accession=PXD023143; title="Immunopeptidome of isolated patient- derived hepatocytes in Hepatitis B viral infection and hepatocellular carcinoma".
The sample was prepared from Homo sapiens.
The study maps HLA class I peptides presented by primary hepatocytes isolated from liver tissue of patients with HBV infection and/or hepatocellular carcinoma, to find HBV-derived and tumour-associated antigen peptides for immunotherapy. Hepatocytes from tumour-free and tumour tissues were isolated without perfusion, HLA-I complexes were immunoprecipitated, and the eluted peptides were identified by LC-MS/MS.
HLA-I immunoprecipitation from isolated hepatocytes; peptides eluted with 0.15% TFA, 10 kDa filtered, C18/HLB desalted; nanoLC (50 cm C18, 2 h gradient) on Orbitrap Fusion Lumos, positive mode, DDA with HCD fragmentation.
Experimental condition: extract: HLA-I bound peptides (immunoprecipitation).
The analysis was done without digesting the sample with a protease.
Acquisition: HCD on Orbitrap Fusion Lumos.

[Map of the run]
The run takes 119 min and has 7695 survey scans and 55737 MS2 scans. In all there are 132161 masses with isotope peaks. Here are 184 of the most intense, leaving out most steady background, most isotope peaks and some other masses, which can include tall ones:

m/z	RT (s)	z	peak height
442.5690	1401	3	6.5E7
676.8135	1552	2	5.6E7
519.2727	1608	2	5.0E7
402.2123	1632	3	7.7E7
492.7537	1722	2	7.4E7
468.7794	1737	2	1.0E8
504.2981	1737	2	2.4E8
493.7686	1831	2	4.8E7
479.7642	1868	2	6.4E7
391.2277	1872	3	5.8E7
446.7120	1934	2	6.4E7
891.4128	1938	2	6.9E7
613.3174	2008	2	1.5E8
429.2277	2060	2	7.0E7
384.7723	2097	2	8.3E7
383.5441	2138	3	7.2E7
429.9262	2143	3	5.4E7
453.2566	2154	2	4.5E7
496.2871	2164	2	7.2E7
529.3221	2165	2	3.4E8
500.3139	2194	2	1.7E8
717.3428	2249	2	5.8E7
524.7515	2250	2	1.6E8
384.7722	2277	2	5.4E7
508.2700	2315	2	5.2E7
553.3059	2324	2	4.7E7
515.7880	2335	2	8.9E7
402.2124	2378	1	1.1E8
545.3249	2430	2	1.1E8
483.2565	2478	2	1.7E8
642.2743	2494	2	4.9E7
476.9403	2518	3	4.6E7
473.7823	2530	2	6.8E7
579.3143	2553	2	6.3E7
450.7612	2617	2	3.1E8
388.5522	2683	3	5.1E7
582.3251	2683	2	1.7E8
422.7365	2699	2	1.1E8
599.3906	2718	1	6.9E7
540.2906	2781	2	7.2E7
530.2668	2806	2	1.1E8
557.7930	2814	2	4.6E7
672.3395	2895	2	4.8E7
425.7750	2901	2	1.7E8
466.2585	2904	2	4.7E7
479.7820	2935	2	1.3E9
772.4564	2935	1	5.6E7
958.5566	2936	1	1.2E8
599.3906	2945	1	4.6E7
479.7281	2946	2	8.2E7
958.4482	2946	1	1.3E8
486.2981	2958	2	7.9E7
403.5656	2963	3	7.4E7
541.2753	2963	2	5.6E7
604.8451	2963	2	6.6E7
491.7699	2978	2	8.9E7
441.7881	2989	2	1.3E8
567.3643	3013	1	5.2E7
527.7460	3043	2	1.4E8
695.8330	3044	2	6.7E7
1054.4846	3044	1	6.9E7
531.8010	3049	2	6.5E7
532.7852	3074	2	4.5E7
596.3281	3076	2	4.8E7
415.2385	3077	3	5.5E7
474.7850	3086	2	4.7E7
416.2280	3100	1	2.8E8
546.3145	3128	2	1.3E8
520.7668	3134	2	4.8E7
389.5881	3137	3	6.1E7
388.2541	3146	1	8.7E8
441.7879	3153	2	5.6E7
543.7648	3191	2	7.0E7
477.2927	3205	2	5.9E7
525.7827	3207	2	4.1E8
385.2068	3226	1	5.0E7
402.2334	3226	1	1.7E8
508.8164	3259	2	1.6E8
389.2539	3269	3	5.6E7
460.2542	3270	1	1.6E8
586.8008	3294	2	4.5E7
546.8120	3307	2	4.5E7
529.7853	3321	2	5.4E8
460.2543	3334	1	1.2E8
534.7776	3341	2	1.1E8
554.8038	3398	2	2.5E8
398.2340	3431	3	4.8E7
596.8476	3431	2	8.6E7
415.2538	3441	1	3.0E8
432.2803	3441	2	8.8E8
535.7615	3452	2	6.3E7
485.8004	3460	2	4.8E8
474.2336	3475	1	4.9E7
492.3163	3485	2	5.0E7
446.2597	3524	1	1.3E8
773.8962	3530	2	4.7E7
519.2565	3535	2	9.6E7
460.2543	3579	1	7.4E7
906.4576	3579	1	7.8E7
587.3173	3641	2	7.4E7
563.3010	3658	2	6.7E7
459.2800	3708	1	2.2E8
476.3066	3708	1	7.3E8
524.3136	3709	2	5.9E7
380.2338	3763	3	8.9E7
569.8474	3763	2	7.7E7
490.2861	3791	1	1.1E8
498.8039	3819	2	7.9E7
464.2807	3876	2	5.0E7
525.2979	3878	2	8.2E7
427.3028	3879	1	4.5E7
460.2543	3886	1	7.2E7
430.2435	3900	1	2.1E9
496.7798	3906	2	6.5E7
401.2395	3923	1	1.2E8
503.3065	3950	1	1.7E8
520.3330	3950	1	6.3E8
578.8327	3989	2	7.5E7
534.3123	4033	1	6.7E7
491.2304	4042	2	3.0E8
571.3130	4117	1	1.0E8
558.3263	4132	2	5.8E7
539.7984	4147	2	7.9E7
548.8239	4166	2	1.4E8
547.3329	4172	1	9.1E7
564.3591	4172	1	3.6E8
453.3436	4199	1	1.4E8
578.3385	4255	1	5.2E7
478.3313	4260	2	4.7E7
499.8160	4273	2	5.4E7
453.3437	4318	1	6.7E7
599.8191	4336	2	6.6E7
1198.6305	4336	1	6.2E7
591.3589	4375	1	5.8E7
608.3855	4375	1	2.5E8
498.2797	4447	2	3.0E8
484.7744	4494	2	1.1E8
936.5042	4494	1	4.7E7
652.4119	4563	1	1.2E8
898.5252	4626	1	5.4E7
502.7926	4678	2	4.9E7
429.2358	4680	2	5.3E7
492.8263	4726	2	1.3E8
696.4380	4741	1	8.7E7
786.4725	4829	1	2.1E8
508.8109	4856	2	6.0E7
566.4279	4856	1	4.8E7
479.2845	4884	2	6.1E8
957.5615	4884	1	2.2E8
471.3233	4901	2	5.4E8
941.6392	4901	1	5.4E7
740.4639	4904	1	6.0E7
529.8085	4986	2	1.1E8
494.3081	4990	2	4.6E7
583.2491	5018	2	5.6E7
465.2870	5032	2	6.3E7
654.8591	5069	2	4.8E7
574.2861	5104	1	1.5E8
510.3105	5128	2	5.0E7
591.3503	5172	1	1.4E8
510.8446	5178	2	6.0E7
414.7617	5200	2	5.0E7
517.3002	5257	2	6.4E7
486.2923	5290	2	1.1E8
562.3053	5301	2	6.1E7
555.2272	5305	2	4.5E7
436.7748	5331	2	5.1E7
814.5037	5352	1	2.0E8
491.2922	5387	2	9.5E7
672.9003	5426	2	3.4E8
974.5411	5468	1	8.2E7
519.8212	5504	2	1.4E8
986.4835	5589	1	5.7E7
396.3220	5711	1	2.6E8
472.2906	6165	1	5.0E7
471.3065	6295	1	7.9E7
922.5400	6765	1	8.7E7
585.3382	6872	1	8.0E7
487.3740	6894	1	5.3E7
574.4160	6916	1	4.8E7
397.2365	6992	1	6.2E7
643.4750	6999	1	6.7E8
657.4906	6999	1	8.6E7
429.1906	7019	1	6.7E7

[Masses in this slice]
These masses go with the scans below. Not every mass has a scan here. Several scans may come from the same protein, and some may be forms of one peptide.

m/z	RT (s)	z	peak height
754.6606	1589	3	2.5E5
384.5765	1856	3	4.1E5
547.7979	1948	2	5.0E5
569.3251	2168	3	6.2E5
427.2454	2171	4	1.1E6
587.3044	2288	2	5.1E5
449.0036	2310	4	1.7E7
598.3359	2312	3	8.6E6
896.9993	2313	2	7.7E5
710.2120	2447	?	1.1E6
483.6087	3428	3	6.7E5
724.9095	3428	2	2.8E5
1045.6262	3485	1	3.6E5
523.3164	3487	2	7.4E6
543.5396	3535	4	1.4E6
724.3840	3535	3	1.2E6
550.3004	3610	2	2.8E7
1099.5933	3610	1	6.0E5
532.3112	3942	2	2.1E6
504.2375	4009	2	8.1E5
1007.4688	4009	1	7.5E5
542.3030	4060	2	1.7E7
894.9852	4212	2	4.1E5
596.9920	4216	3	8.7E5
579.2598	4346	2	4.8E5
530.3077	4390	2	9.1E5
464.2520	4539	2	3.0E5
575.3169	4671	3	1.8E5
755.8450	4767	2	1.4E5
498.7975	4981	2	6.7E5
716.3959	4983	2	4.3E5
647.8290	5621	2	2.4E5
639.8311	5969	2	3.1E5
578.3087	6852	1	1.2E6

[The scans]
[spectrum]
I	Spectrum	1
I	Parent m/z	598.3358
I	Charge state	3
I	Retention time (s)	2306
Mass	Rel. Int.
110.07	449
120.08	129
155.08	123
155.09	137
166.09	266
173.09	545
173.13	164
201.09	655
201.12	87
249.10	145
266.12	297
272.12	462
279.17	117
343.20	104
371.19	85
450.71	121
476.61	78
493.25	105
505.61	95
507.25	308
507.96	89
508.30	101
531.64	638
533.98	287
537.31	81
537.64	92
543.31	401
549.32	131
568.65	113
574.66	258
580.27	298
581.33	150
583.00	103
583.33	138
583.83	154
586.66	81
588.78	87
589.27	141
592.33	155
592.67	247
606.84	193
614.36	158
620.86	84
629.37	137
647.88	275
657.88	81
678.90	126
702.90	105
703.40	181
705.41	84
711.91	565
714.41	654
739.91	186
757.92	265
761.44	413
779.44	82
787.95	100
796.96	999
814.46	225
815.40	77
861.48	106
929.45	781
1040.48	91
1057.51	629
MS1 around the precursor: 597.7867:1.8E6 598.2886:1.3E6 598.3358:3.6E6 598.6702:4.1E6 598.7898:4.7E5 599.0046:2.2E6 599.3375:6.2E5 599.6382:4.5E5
Sequences that fit:
* AEAVQKSRKVDSKSLF 99%
Peak identities: y14²⁺ at 796.96, b2 at 201.09, y14³⁺ at 531.64, y12²⁺ at 711.91, a2 at 173.09, b3 at 272.12, y13²⁺ at 761.44, y11²⁺ at 647.88, y1 at 166.09, b14²⁺ at 757.92, y15³⁺ at 574.66, precursor-NH3³⁺ at 592.67, b15²⁺ at 814.46, b11²⁺ at 606.84, y12-NH3²⁺ at 703.40, internal SL-CO at 173.13, precursor-H2O³⁺ at 592.33, y10²⁺ at 583.83, y5 at 581.33, Imm-F at 120.08, y2 at 279.17, y15²⁺ at 861.48, y12-H2O²⁺ at 702.90, a4 at 343.20, y13³⁺ 13C at 508.30, y14-H2O²⁺ at 787.95, y13³⁺ at 507.96, internal SL at 201.12, b4 at 371.19

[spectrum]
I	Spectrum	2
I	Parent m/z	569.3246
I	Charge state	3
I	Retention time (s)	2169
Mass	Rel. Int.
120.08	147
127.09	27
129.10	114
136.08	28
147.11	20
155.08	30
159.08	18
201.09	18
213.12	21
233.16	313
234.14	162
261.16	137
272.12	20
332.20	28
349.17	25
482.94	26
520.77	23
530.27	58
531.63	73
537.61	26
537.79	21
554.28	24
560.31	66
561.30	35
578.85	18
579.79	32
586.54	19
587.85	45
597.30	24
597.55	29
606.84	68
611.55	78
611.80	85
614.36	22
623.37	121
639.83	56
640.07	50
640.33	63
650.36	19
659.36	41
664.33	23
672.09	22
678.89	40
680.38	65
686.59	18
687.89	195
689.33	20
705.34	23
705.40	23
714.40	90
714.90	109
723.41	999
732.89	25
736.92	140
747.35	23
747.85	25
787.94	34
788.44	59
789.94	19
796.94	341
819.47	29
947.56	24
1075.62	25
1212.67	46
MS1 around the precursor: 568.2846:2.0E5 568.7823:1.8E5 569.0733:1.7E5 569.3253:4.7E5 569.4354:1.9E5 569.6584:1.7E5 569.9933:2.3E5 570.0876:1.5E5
Sequences that fit:
* LFAEAVQKSRKVDSK 99%
Peak identities: y13²⁺ at 723.41, y14²⁺ at 796.94, a2 at 233.16, y12²⁺ at 687.89, y2 at 234.14, Imm-F at 120.08, b13²⁺ at 736.92, b2 at 261.16, y11²⁺ at 623.37, y1-H2O at 129.10, y13-H2O²⁺ 13C at 714.90, y13-H2O²⁺ at 714.40, y14³⁺ at 531.63, y14-H2O²⁺ 13C at 788.44, y10²⁺ at 587.85, y12-H2O²⁺ at 678.89, y14-H2O²⁺ at 787.94, y7 at 819.47, b3 at 332.20, y9 at 1075.62, y3 at 349.17, y8 at 947.56, y11-H2O²⁺ at 614.36, y1 at 147.11, internal AEA at 272.12, internal AE at 201.09, y10-H2O²⁺ at 578.85

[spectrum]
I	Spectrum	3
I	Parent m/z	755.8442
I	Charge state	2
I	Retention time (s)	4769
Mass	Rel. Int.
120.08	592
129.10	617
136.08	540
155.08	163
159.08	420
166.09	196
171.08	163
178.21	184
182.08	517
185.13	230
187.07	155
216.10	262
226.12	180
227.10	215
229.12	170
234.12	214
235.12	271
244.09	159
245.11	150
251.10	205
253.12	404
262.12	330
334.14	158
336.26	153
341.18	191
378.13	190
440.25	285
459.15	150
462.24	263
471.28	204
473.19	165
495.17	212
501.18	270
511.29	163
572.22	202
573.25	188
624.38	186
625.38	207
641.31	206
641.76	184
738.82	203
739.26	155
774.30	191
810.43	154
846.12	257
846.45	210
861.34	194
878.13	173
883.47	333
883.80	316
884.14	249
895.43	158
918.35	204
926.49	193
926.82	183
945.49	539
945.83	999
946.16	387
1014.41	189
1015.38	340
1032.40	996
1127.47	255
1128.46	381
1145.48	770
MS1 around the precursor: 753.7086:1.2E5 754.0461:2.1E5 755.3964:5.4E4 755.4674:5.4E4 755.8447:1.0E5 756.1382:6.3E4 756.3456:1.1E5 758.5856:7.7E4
Sequences that fit:
* NPFENGDSGNLIAY 98%
Peak identities: b10 at 1032.40, b11 at 1145.48, Imm-F at 120.08, Imm-Y at 136.08, y1 at 182.08, y2 at 253.12, b11-NH3 at 1128.46, b10-NH3 at 1015.38, b11-H2O at 1127.47, b9 at 918.35, b8 at 861.34, b7 at 774.30

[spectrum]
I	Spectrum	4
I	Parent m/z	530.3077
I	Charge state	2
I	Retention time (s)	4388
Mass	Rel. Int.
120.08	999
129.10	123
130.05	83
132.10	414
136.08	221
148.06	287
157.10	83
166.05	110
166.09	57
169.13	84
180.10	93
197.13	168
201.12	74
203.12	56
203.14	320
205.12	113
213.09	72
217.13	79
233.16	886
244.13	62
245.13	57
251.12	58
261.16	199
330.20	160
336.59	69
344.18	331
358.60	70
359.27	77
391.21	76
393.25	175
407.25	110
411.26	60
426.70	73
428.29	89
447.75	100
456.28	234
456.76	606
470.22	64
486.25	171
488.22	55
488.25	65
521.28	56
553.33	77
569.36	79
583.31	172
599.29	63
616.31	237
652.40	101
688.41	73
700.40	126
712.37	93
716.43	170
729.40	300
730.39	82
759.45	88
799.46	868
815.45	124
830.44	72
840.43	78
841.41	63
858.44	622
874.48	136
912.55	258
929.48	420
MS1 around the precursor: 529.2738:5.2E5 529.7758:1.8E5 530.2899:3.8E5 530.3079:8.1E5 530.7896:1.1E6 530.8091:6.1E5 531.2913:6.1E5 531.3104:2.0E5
Sequences that fit: no confident match
Part of the spectrum fits: KLMDQLEAL, 2+, precursor 530.79. Ions: y1 at 132.10, y2 at 203.14, b4 at 488.25, b5 at 616.31, b6 at 729.40, b7 at 858.44, b8 at 929.48

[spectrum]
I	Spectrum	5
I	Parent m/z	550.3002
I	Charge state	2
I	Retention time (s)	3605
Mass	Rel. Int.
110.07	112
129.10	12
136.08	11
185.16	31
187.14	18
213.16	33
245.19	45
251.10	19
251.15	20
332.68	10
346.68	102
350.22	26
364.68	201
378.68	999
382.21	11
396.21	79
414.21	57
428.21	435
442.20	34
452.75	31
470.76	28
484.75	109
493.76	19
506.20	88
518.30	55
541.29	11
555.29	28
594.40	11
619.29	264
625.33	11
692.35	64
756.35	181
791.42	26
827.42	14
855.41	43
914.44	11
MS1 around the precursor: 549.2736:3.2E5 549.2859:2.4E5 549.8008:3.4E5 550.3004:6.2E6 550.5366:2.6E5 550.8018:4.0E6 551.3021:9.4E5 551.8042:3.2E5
Sequences that fit:
* RM[Oxidation]SDLHVLL 99%
Peak identities: b6²⁺ at 378.68, b7²⁺ at 428.21, b5 at 619.29, b6 at 756.35, Imm-H at 110.07, b8²⁺ at 484.75, b4 at 506.20, b6-CH4SO at 692.35, precursor-CH4SO²⁺ at 518.30, y2 at 245.19, b7 at 855.41, b4-CH4SO at 442.20, internal VL at 213.16, internal VL-CO at 185.16, b5-CH4SO at 555.29, b7-CH4SO at 791.42, internal LHV at 350.22, internal LH at 251.15, a7 at 827.42, precursor-H2O²⁺ at 541.29, y5 at 594.40

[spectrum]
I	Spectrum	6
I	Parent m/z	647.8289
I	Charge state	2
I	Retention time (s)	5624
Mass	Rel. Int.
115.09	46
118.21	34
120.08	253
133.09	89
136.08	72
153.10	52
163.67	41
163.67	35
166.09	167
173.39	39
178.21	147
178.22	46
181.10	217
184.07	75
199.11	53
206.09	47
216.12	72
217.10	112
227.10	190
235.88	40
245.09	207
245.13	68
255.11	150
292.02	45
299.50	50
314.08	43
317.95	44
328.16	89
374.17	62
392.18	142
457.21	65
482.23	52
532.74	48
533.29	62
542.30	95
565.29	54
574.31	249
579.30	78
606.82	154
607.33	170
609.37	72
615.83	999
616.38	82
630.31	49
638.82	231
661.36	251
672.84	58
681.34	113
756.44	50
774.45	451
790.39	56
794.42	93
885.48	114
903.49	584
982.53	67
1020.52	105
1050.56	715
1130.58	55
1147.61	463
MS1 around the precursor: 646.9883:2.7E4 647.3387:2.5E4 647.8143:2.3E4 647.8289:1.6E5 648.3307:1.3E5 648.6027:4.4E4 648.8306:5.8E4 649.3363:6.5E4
Sequences that fit:
* M[Oxidation]PFEIRLPEF 99%
Peak identities: precursor-CH4SO²⁺ at 615.83, y8 at 1050.56, y9 at 1147.61, y6 at 774.45, Imm-F at 120.08, y5 at 661.36, y9²⁺ at 574.31, precursor-H2O²⁺ at 638.82, b2-CH4SO at 181.10, b2 at 245.09, internal PE at 227.10, y1 at 166.09, y3 at 392.18, a2 at 217.10, b3-CH4SO at 328.16, internal PF at 245.13, b4-CH4SO at 457.21, y3-H2O at 374.17, b6 at 790.39, y9-NH3 at 1130.58, b9²⁺ at 565.29, internal PE-CO at 199.11, y6-H2O at 756.44

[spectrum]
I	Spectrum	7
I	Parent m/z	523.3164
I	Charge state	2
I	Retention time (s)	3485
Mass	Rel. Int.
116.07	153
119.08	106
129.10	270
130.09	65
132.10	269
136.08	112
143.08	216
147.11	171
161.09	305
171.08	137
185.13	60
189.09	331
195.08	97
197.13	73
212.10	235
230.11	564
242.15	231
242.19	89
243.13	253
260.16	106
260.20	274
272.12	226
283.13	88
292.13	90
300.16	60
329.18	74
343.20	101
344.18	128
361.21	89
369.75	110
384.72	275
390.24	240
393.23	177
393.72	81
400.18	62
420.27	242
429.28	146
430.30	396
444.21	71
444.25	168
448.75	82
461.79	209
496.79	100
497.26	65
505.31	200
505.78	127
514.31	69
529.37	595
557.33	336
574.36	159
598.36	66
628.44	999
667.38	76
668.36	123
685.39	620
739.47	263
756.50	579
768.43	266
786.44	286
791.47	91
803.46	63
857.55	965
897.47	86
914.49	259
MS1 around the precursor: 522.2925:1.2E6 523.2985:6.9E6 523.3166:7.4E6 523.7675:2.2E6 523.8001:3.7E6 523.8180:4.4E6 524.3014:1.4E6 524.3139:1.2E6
Sequences that fit:
* STTQVVGILK 99%
Peak identities: y6 at 628.44, y8 at 857.55, y5 at 529.37, y7 at 756.50, internal TQ at 230.11, y4 at 430.30, b2 at 189.09, a2 at 161.09, b8 at 786.44, y2 at 260.20, y1-H2O at 129.10, b8-H2O at 768.43, y7-NH3 at 739.47, y8-H2O²⁺ at 420.27, internal TQ-H2O at 212.10, b3-H2O at 272.12, y1 at 147.11, y8²⁺ at 429.28, b2-H2O at 171.08, y2-H2O at 242.19, internal TQV at 329.18, precursor-H2O²⁺ at 514.31, y1-NH3 at 130.09, b4-H2O at 400.18

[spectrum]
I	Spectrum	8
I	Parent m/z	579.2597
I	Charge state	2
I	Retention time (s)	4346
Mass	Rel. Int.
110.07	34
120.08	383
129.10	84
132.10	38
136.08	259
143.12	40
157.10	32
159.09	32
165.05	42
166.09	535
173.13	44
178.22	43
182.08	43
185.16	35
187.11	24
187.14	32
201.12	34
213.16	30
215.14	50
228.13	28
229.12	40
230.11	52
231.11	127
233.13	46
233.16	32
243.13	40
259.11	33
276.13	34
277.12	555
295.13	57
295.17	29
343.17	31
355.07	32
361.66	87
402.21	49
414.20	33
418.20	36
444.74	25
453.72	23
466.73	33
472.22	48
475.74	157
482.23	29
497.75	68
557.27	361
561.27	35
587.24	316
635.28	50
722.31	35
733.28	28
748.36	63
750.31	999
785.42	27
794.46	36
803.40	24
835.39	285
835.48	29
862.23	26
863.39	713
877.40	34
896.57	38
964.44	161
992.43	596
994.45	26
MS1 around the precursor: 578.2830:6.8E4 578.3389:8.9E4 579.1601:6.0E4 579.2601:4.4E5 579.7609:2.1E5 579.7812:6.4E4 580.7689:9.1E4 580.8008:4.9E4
Sequences that fit:
* DAREDYIEF 99%
Peak identities: b6 at 750.31, b7 at 863.39, b8 at 992.43, y2-H2O at 277.12, y1 at 166.09, Imm-F at 120.08, b5 at 587.24, a7 at 835.39, Imm-Y at 136.08, a8 at 964.44, y2 at 295.13, internal IE-CO at 215.14, b4 at 472.22, internal IE at 243.13, a6 at 722.31, b3 at 343.17, b6-NH3 at 733.28

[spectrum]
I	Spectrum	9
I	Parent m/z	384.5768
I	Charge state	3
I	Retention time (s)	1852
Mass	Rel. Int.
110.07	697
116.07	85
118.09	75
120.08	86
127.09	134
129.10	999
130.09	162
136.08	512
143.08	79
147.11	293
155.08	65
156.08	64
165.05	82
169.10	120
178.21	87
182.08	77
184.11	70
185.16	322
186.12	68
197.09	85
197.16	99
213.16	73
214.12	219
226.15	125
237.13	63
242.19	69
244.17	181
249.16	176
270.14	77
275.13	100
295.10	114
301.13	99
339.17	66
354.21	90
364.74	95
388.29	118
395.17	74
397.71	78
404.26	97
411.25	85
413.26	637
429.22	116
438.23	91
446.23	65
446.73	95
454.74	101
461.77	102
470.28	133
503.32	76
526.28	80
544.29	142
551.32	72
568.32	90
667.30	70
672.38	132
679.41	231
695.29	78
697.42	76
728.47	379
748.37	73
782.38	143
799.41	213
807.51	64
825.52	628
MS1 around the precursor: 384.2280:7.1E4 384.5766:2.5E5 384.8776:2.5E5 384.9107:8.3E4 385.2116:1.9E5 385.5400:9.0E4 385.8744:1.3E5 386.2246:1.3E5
Sequences that fit:
* IVNPPKDLKK 99%
Peak identities: y1-H2O at 129.10, y7²⁺ at 413.26, y7 at 825.52, y6 at 728.47, a2 at 185.16, y1 at 147.11, internal PPKDLK at 679.41, y1-NH3 at 130.09, y8²⁺ at 470.28, y3 at 388.29, y8-NH3²⁺ at 461.77, y7-H2O²⁺ at 404.26, y6²⁺ at 364.74, internal PPKD at 438.23, y4 at 503.32, b2 at 213.16, internal PPKDL at 551.32, y7-H2O at 807.51

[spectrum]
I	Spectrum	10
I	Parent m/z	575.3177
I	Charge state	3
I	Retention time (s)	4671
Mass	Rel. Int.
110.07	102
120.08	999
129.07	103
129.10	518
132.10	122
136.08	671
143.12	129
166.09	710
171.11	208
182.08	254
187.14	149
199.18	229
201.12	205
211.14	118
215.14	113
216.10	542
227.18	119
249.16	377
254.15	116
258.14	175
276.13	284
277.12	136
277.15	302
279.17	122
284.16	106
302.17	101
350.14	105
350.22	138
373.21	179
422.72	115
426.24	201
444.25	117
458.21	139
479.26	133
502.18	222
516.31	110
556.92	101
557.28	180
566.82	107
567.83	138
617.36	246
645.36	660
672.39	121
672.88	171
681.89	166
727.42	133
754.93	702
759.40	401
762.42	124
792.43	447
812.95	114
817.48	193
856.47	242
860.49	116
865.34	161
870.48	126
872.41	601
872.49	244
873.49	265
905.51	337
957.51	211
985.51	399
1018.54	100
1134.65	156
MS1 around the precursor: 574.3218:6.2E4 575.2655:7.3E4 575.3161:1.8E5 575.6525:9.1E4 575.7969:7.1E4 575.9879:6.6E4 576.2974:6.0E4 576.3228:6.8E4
Sequences that fit:
* TNFQVTKLFAEAVQK 90%
Peak identities: Imm-F at 120.08, y13²⁺ at 754.93, y6 at 645.36, b2 at 216.10, y1-H2O at 129.10, y7 at 792.43, y8 at 905.51, y11²⁺ at 617.36, y2-NH3 at 258.14, y12-NH3²⁺ at 672.88, y10 at 1134.65, y10²⁺ at 567.83, y12-H2O²⁺ at 672.39

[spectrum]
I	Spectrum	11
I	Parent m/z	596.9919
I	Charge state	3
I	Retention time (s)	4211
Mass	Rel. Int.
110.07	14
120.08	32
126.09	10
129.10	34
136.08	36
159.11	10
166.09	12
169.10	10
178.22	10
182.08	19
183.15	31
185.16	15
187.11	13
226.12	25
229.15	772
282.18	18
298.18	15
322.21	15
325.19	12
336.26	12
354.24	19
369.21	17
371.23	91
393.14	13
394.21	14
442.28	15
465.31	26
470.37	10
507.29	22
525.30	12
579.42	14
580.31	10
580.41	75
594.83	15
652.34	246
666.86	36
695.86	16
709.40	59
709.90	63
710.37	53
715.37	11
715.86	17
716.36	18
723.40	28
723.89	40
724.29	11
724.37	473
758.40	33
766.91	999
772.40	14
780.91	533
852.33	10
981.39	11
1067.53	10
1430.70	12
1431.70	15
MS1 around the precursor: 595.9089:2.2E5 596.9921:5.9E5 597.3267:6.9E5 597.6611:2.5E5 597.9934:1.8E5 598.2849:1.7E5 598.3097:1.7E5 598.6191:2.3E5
Sequences that fit:
* DNYVIRRTAVDSGIPL 90%
Peak identities: y2 at 229.15, b14²⁺ at 780.91, b13²⁺ at 724.37, b11²⁺ at 652.34, Imm-Y at 136.08, b13-NH3²⁺ 13C at 716.36, b13-NH3²⁺ at 715.86, b12²⁺ at 695.86, b10²⁺ at 594.83, b13-NH3 13C at 1431.70, b14-NH3²⁺ at 772.40, b3 at 393.14, b13-NH3 at 1430.70, b13-H2O²⁺ at 715.37

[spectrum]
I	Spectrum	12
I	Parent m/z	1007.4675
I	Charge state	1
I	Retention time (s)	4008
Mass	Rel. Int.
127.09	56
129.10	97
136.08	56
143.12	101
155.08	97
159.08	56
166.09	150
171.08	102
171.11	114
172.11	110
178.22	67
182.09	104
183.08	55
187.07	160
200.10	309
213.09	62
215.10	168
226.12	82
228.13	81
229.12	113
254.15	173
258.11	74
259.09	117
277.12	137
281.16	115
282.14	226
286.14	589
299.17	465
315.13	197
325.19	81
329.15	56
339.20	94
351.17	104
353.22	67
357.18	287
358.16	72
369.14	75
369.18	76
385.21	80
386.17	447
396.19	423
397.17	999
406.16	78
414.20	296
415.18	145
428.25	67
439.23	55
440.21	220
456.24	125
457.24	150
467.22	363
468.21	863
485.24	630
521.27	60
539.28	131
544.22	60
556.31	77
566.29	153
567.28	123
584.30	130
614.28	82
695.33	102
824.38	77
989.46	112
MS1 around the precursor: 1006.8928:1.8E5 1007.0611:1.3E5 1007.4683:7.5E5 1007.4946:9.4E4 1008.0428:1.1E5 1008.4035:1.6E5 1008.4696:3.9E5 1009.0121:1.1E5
Sequences that fit:
* QAVDAVEEF 99%
Peak identities: b4-NH3 at 397.17, b5-NH3 at 468.21, b5 at 485.24, internal AVD at 286.14, b3 at 299.17, b4-H2O at 396.19, b5-H2O at 467.22, b2 at 200.10, b4 at 414.20, internal AVDA at 357.18, internal VD at 215.10, internal DA at 187.07, b6-H2O at 566.29, y1 at 166.09, a5 at 457.24, internal DAVE at 415.18, y2-H2O at 277.12, b6 at 584.30, b6-NH3 at 567.28, internal EE at 259.09, internal AV at 171.11, internal VE at 229.12, precursor-H2O at 989.46, a2 at 172.11, b7-H2O at 695.33, internal AV-CO at 143.12, internal VDAV at 385.21, y3-H2O at 406.16, a6 at 556.31, b8-H2O at 824.38, internal VEE at 358.16, internal DA-CO at 159.08

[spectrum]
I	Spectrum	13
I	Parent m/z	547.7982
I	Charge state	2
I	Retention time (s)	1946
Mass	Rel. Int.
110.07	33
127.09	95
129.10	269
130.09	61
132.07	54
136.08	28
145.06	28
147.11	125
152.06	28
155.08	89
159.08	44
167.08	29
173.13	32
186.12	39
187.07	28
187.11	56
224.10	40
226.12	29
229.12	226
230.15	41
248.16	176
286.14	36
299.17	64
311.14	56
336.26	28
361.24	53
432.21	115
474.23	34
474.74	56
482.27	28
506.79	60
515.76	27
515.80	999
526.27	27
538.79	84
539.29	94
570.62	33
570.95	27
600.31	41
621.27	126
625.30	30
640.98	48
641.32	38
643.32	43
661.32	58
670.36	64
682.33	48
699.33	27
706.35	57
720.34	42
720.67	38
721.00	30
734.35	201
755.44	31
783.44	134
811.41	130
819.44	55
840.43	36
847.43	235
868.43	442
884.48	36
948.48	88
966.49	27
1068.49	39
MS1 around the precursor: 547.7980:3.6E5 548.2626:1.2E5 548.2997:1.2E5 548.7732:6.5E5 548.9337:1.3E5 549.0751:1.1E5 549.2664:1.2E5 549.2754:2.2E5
Sequences that fit:
* RSTEM[Oxidation]ILTK 99%
Peak identities: precursor-CH4SO²⁺ at 515.80, y1-H2O at 129.10, b7 at 847.43, b6 at 734.35, y2 at 248.16, b7-CH4SO at 783.44, b5 at 621.27, y1 at 147.11, precursor-NH3²⁺ at 539.29, b8 at 948.48, precursor-H2O²⁺ at 538.79, y1-NH3 at 130.09, a6 at 706.35, b5²⁺ at 311.14, b8²⁺ at 474.74, a7 at 819.44, y3 at 361.24, y2-H2O at 230.15, b8-CH4SO at 884.48, b4 at 474.23

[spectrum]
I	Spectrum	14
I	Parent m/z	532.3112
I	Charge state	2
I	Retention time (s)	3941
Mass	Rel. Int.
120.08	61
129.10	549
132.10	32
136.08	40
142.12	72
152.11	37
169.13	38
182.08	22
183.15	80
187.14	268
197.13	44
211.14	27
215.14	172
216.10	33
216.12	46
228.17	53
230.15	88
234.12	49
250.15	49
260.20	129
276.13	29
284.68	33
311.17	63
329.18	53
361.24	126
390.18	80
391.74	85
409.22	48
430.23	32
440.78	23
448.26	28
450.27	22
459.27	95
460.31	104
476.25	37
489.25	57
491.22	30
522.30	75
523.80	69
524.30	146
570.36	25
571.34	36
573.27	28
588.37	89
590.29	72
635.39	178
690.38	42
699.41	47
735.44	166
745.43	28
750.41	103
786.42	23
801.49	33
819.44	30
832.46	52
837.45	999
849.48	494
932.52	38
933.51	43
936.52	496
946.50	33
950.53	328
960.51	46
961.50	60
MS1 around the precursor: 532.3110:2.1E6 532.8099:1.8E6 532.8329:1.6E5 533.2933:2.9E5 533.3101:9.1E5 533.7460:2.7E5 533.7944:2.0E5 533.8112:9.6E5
Sequences that fit:
* LTNFQVTKL 99%
Peak identities: y7 at 849.48, y8 at 950.53, a2 at 187.14, b2 at 215.14, y6 at 735.44, y2 at 260.20, y3 at 361.24, y4 at 460.31, y5 at 588.37, internal NFQ at 390.18, b3-H2O at 311.17, Imm-F at 120.08, internal NFQV at 489.25, b3 at 329.18, y7-NH3 at 832.46, b2-H2O at 197.13, y8-NH3 at 933.51, b8 at 932.52, b4 at 476.25, y5-NH3 at 571.34, y1 at 132.10, internal TNFQ at 491.22, a4 at 448.26, y5-H2O at 570.36, b7-H2O at 786.42
Likely also present: KVSDLISRF, 2+, precursor 532.81. Ions: b2 at 228.17, y3 at 409.22, b4 at 430.23, y4 at 522.30, y5 at 635.39, y6 at 750.41, y7 at 837.45, y8 at 936.52

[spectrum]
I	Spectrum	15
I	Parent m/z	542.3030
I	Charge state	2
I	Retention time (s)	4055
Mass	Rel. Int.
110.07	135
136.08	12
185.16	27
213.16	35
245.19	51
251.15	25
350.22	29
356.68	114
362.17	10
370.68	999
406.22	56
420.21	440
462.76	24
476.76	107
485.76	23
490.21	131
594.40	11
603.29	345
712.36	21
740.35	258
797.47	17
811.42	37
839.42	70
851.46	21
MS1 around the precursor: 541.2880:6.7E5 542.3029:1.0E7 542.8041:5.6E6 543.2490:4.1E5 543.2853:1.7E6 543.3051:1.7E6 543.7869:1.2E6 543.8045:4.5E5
Compared with scan 5, this peptide measures about 15.99 Da lighter. The peaks in common include that scan's y2 and y5. Shifted by that mass, divided by the ion's charge: scan 5's b4 to 490.21, b5 to 603.29, b6 to 740.35, b6²⁺ to 370.68, b7 to 839.42.
Sequences that fit:
* RMSDLHVLL 99%
Peak identities: b6²⁺ at 370.68, b7²⁺ at 420.21, b5 at 603.29, b6 at 740.35, Imm-H at 110.07, b4 at 490.21, b8²⁺ at 476.76, b7 at 839.42, y2 at 245.19, a7 at 811.42, internal VL at 213.16, internal LHV at 350.22, internal VL-CO at 185.16, internal LH at 251.15, a6 at 712.36, y5 at 594.40, b6-NH3²⁺ at 362.17

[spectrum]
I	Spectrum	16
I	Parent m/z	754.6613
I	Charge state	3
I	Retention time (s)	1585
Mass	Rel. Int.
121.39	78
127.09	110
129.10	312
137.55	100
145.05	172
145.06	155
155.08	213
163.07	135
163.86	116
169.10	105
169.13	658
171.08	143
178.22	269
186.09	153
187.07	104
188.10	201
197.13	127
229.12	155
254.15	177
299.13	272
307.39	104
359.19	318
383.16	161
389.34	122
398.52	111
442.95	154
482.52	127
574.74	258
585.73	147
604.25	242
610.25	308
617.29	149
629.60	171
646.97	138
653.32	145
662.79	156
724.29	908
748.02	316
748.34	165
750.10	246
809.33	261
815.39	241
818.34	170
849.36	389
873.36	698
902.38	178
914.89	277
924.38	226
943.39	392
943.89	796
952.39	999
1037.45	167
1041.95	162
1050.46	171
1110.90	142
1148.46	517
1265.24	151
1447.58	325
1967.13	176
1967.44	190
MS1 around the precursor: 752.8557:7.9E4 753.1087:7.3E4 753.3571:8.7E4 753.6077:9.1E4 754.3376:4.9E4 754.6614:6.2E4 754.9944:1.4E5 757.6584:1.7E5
Sequences that fit: not identified

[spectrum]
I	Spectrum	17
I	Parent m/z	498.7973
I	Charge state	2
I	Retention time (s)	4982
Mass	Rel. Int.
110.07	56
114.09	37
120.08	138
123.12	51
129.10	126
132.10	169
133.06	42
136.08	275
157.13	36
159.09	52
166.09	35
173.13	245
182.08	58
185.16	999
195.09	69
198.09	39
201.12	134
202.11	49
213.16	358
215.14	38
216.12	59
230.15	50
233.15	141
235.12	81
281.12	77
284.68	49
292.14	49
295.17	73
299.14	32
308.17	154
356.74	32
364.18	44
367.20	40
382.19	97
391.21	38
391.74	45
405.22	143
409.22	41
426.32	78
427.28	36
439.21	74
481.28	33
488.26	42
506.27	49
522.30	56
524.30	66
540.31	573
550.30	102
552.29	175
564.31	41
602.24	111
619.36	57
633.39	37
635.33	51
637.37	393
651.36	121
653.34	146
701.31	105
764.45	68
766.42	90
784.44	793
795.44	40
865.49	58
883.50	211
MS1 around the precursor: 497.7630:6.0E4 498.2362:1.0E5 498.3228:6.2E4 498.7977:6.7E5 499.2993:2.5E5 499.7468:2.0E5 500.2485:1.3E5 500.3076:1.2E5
Sequences that fit:
* IVFPHGITL 99%
Peak identities: a2 at 185.16, y7 at 784.44, y5 at 540.31, y6 at 637.37, b2 at 213.16, y8 at 883.50, y1 at 132.10, internal HGI at 308.17, internal PHGI at 405.22, y2 at 233.15, Imm-F at 120.08, b6 at 651.36, internal FPH at 382.19, y7-H2O at 766.42, internal PH at 235.12, internal FPHG at 439.21, internal HG at 195.09, b7 at 764.45, b8 at 865.49, y6-H2O at 619.36, Imm-H at 110.07, y5-H2O at 522.30, internal PHG at 292.14, internal PHGIT at 506.27, internal HGIT at 409.22, y2-H2O at 215.14, y1-H2O at 114.09

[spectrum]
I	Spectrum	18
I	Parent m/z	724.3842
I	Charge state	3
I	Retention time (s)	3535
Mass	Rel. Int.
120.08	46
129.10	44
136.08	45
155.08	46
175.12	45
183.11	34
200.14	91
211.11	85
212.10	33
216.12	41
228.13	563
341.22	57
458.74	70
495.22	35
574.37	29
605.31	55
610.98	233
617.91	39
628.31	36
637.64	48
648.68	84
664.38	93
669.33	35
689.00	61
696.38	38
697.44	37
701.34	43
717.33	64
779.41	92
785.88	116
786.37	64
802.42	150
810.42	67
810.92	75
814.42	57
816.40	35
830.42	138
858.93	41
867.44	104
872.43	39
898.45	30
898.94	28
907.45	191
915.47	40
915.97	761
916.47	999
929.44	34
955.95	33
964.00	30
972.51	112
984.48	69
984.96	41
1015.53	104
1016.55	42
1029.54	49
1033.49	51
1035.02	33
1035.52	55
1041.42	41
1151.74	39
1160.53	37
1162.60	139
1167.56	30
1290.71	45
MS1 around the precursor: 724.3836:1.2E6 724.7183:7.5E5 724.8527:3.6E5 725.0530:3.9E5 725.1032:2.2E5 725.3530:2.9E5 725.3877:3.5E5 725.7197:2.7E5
Sequences that fit:
* INLPNNNTKFVHDNYVIR 99%
Peak identities: y7 at 916.47, y15²⁺ at 915.97, b2 at 228.13, y15³⁺ at 610.98, y15-NH3²⁺ at 907.45, y9 at 1162.60, y16²⁺ at 972.51, y14²⁺ at 867.44, y8 at 1015.53, y5 at 664.38, y6 at 779.41, a2 at 200.14, b2-NH3 at 211.11, y16³⁺ at 648.68, y13²⁺ 13C at 810.92, y7²⁺ at 458.74, y13²⁺ at 810.42, b3 at 341.22, y17²⁺ at 1029.54, Imm-F at 120.08, y1 at 175.12, Imm-Y at 136.08, y10 at 1290.71, y14-NH3²⁺ at 858.93, y11²⁺ at 696.38, internal PNNNTK at 669.33, internal PN at 212.10, y16-NH3²⁺ at 964.00, y7-H2O at 898.45

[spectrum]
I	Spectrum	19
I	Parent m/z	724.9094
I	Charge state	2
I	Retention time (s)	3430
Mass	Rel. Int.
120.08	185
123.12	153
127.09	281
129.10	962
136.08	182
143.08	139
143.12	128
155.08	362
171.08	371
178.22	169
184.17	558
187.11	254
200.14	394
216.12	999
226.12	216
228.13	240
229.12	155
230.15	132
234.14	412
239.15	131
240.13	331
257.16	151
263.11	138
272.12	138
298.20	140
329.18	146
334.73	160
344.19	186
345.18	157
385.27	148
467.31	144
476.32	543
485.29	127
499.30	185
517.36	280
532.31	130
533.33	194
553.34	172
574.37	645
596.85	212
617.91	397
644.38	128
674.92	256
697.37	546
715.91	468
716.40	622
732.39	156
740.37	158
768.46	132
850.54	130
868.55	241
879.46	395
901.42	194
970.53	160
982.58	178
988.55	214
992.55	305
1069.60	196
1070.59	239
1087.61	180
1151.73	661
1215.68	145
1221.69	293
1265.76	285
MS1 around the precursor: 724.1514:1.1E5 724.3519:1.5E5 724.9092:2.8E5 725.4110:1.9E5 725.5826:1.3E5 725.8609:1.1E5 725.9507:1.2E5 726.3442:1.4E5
Sequences that fit:
* QVTKLFAEAVQKS 99%
Peak identities: precursor-H2O²⁺ 13C at 716.40, precursor-H2O²⁺ at 715.91, y2 at 234.14, y8 at 879.46, a2 at 200.14, y9 at 992.55, y11 at 1221.69, b2 at 228.13, b10-NH3 at 1070.59, b9 at 988.55, b10-H2O at 1069.60, y3-H2O at 344.19, Imm-F at 120.08, b10 at 1087.61, b5-NH3 at 553.34, b9-H2O at 970.53, y3-NH3 at 345.18, y7 at 732.39, b3 at 329.18, b11 at 1215.68, internal AEA at 272.12, y5 at 532.31

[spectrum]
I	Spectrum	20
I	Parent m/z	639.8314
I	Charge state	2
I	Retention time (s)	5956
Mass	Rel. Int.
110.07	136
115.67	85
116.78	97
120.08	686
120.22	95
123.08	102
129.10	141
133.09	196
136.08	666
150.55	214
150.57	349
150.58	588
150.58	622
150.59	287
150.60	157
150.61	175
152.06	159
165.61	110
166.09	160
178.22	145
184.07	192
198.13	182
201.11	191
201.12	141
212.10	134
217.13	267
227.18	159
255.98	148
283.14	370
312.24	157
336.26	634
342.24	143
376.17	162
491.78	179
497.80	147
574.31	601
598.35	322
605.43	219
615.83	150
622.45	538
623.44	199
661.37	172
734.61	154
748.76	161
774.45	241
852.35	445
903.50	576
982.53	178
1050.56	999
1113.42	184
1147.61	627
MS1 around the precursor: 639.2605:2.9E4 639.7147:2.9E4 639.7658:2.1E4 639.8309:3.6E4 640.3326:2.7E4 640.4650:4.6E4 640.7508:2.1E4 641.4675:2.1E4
Compared with scan 6, the neutral mass is about 15.99 Da lighter. The peaks in common include that scan's y1, y5, y6, y8, y9 and y9²⁺.
Sequences that fit:
* MPFEIRLPEF 99%
Peak identities: y8 at 1050.56, Imm-F at 120.08, y9 at 1147.61, y9²⁺ at 574.31, y7 at 903.50, y6 at 774.45, a2 at 201.11, y5 at 661.37, b3 at 376.17, y1 at 166.09

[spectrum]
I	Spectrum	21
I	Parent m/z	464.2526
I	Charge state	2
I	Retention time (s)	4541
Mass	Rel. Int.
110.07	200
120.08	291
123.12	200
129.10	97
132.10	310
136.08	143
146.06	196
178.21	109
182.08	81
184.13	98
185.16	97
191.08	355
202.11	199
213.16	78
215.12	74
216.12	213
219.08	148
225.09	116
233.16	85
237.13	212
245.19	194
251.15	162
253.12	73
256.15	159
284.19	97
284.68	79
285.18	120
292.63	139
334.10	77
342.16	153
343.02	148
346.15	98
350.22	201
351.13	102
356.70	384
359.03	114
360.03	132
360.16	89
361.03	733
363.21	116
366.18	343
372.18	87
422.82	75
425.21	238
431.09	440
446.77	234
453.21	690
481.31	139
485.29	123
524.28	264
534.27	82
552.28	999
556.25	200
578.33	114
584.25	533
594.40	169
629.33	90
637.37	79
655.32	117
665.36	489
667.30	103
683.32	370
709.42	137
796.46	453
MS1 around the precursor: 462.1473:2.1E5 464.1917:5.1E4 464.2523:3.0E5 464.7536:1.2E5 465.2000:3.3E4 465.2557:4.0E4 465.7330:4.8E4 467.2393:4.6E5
Against scan 15, this peptide measures about 156.10 Da lighter. Recurring here: scan 15's y2 and y5. Shifted by that mass, divided by the ion's charge: scan 15's b4 to 334.10 (b3 here), b6 to 584.25 (b5 here), b6²⁺ to 292.63 (b5²⁺ here), b7 to 683.32 (b6 here), b7²⁺ to 342.16 (b6²⁺ here).
Sequences that fit:
* MSDLHVLL 99%
Peak identities: internal SDLH at 453.21, b5 at 584.25, y7 at 796.46, b6 at 683.32, a2 at 191.08, internal DLH at 366.18, y1 at 132.10, internal LHV at 350.22, a5 at 556.25, Imm-H at 110.07, y2 at 245.19, y5 at 594.40, b6²⁺ at 342.16, b2 at 219.08, b5²⁺ at 292.63, y4 at 481.31, y6 at 709.42, a6 at 655.32, b3 at 334.10

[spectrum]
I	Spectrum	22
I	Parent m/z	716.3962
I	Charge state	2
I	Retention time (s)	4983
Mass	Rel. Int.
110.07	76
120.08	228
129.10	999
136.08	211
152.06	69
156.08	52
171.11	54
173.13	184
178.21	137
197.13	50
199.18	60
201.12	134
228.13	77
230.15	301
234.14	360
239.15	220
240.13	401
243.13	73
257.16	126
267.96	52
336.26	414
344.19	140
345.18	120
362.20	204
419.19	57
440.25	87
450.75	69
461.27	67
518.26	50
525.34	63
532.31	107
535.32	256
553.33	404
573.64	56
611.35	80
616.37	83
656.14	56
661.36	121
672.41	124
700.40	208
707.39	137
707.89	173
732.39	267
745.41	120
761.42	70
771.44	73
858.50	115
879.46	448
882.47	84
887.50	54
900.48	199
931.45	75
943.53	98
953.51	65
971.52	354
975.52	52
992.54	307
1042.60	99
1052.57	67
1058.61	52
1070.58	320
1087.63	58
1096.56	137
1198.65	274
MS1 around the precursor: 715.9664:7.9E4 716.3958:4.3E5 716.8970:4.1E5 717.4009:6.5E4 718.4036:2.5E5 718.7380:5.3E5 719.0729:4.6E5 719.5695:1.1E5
Compared with scan 19, this peptide measures about 17.03 Da lighter. Shared peaks include scan 19's y2, y5, y7, y8 and y9. Moved by the same mass: that scan's b9 to 971.52, b10 to 1070.58, b11 to 1198.65.
Sequences that fit:
* [Gln->pyro-Glu]-QVTKLFAEAVQKS 99%
Peak identities: y8 at 879.46, b5 at 553.33, y2 at 234.14, b9 at 971.52, b10 at 1070.58, y9 at 992.54, internal TK at 230.15, b11 at 1198.65, y7 at 732.39, b5-H2O at 535.32, Imm-F at 120.08, b6 at 700.40, y3 at 362.20, b8 at 900.48, internal VT-CO at 173.13, precursor-NH3²⁺ at 707.89, y3-H2O at 344.19, precursor-H2O²⁺ at 707.39, internal VT at 201.12, internal QK at 257.16, a6 at 672.41, y6 at 661.36, y3-NH3 at 345.18, y5 at 532.31, a10 at 1042.60, a9 at 943.53, b4 at 440.25, b8-H2O at 882.47, y11²⁺ at 611.35, internal VQ at 228.13, b7 at 771.44, b8²⁺ at 450.75, b10-H2O at 1052.57, y4 at 461.27, b9-H2O at 953.51, a5 at 525.34, internal FAEA at 419.19, internal AV at 171.11, y9-NH3 at 975.52

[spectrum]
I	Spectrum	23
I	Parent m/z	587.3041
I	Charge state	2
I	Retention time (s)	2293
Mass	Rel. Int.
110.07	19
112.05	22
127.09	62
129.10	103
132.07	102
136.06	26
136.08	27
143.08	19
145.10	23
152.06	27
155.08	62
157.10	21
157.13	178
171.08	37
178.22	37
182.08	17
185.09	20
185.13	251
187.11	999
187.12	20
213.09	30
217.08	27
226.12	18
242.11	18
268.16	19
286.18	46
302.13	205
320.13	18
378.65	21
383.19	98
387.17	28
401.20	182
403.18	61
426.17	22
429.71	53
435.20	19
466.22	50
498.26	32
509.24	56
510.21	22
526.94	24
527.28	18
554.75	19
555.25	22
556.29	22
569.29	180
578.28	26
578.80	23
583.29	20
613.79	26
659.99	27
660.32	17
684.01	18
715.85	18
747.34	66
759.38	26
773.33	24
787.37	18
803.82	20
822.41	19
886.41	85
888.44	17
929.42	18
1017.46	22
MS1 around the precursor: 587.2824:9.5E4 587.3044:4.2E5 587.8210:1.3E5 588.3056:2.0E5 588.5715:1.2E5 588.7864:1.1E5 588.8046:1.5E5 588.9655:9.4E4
Sequences that fit: unassigned

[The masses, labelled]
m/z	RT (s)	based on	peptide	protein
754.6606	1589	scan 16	no label	-
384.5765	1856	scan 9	IVNPPKDLKK	GLYR1
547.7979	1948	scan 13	RSTEM[Oxidation]ILTK	MGA
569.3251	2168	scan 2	LFAEAVQKSRKVDSK	CPS1
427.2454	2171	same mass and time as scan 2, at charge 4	LFAEAVQKSRKVDSK	CPS1
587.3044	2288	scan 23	no label	-
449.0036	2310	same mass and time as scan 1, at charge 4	AEAVQKSRKVDSKSLF	CPS1
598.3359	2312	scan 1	AEAVQKSRKVDSKSLF	CPS1
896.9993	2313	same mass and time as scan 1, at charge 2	AEAVQKSRKVDSKSLF	CPS1
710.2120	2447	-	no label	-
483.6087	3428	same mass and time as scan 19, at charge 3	QVTKLFAEAVQKS	CPS1
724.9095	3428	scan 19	QVTKLFAEAVQKS	CPS1
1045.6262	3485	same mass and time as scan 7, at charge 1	STTQVVGILK	CAPZA2
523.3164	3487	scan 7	STTQVVGILK	CAPZA2
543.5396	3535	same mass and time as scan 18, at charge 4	INLPNNNTKFVHDNYVIR	CPS1
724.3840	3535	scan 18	INLPNNNTKFVHDNYVIR	CPS1
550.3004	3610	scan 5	RM[Oxidation]SDLHVLL	HABP2
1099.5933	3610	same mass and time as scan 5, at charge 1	RM[Oxidation]SDLHVLL	HABP2
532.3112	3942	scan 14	LTNFQVTKL	CPS1
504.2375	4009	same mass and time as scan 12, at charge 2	QAVDAVEEF	GLYR1
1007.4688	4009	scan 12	QAVDAVEEF	GLYR1
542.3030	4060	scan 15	RMSDLHVLL	HABP2
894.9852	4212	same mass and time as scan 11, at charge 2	DNYVIRRTAVDSGIPL	CPS1
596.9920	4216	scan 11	DNYVIRRTAVDSGIPL	CPS1
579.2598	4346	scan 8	DAREDYIEF	LRP1
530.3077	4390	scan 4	no label	-
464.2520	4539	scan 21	MSDLHVLL	HABP2
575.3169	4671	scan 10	TNFQVTKLFAEAVQK	CPS1
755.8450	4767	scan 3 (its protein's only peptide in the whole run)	NPFENGDSGNLIAY	NUP37 (rests on one peptide)
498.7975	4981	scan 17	IVFPHGITL	LRP1
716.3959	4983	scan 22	[Gln->pyro-Glu]-QVTKLFAEAVQKS	CPS1
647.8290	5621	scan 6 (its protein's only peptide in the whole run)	M[Oxidation]PFEIRLPEF	TBPL1 (rests on one peptide)
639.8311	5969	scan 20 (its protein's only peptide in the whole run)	MPFEIRLPEF	TBPL1 (rests on one peptide)
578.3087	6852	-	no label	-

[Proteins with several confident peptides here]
- Scans 1, 2, 10, 11, 14, 18, 19 and 22: 7 peptides of Carbamoyl-phosphate synthase [ammonia], mitochondrial (CPS1, P31327). These scans cover residues 1436-1489 of its 1500 residues.
- Scans 5, 15 and 21: 2 peptides of Factor VII-activating protease (HABP2, Q14520). These scans cover residues 4-12 of its 560 residues.
- Scans 8 and 17: 2 peptides of Prolow-density lipoprotein receptor-related protein 1 (LRP1, Q07954). These scans cover residues 366-374 and 3207-3215 of its 4544 residues.
- Scans 9 and 12: 2 peptides of Cytokine-like nuclear factor N-PAC (GLYR1, Q49A26). These scans cover residues 26-35 and 81-89 of its 553 residues.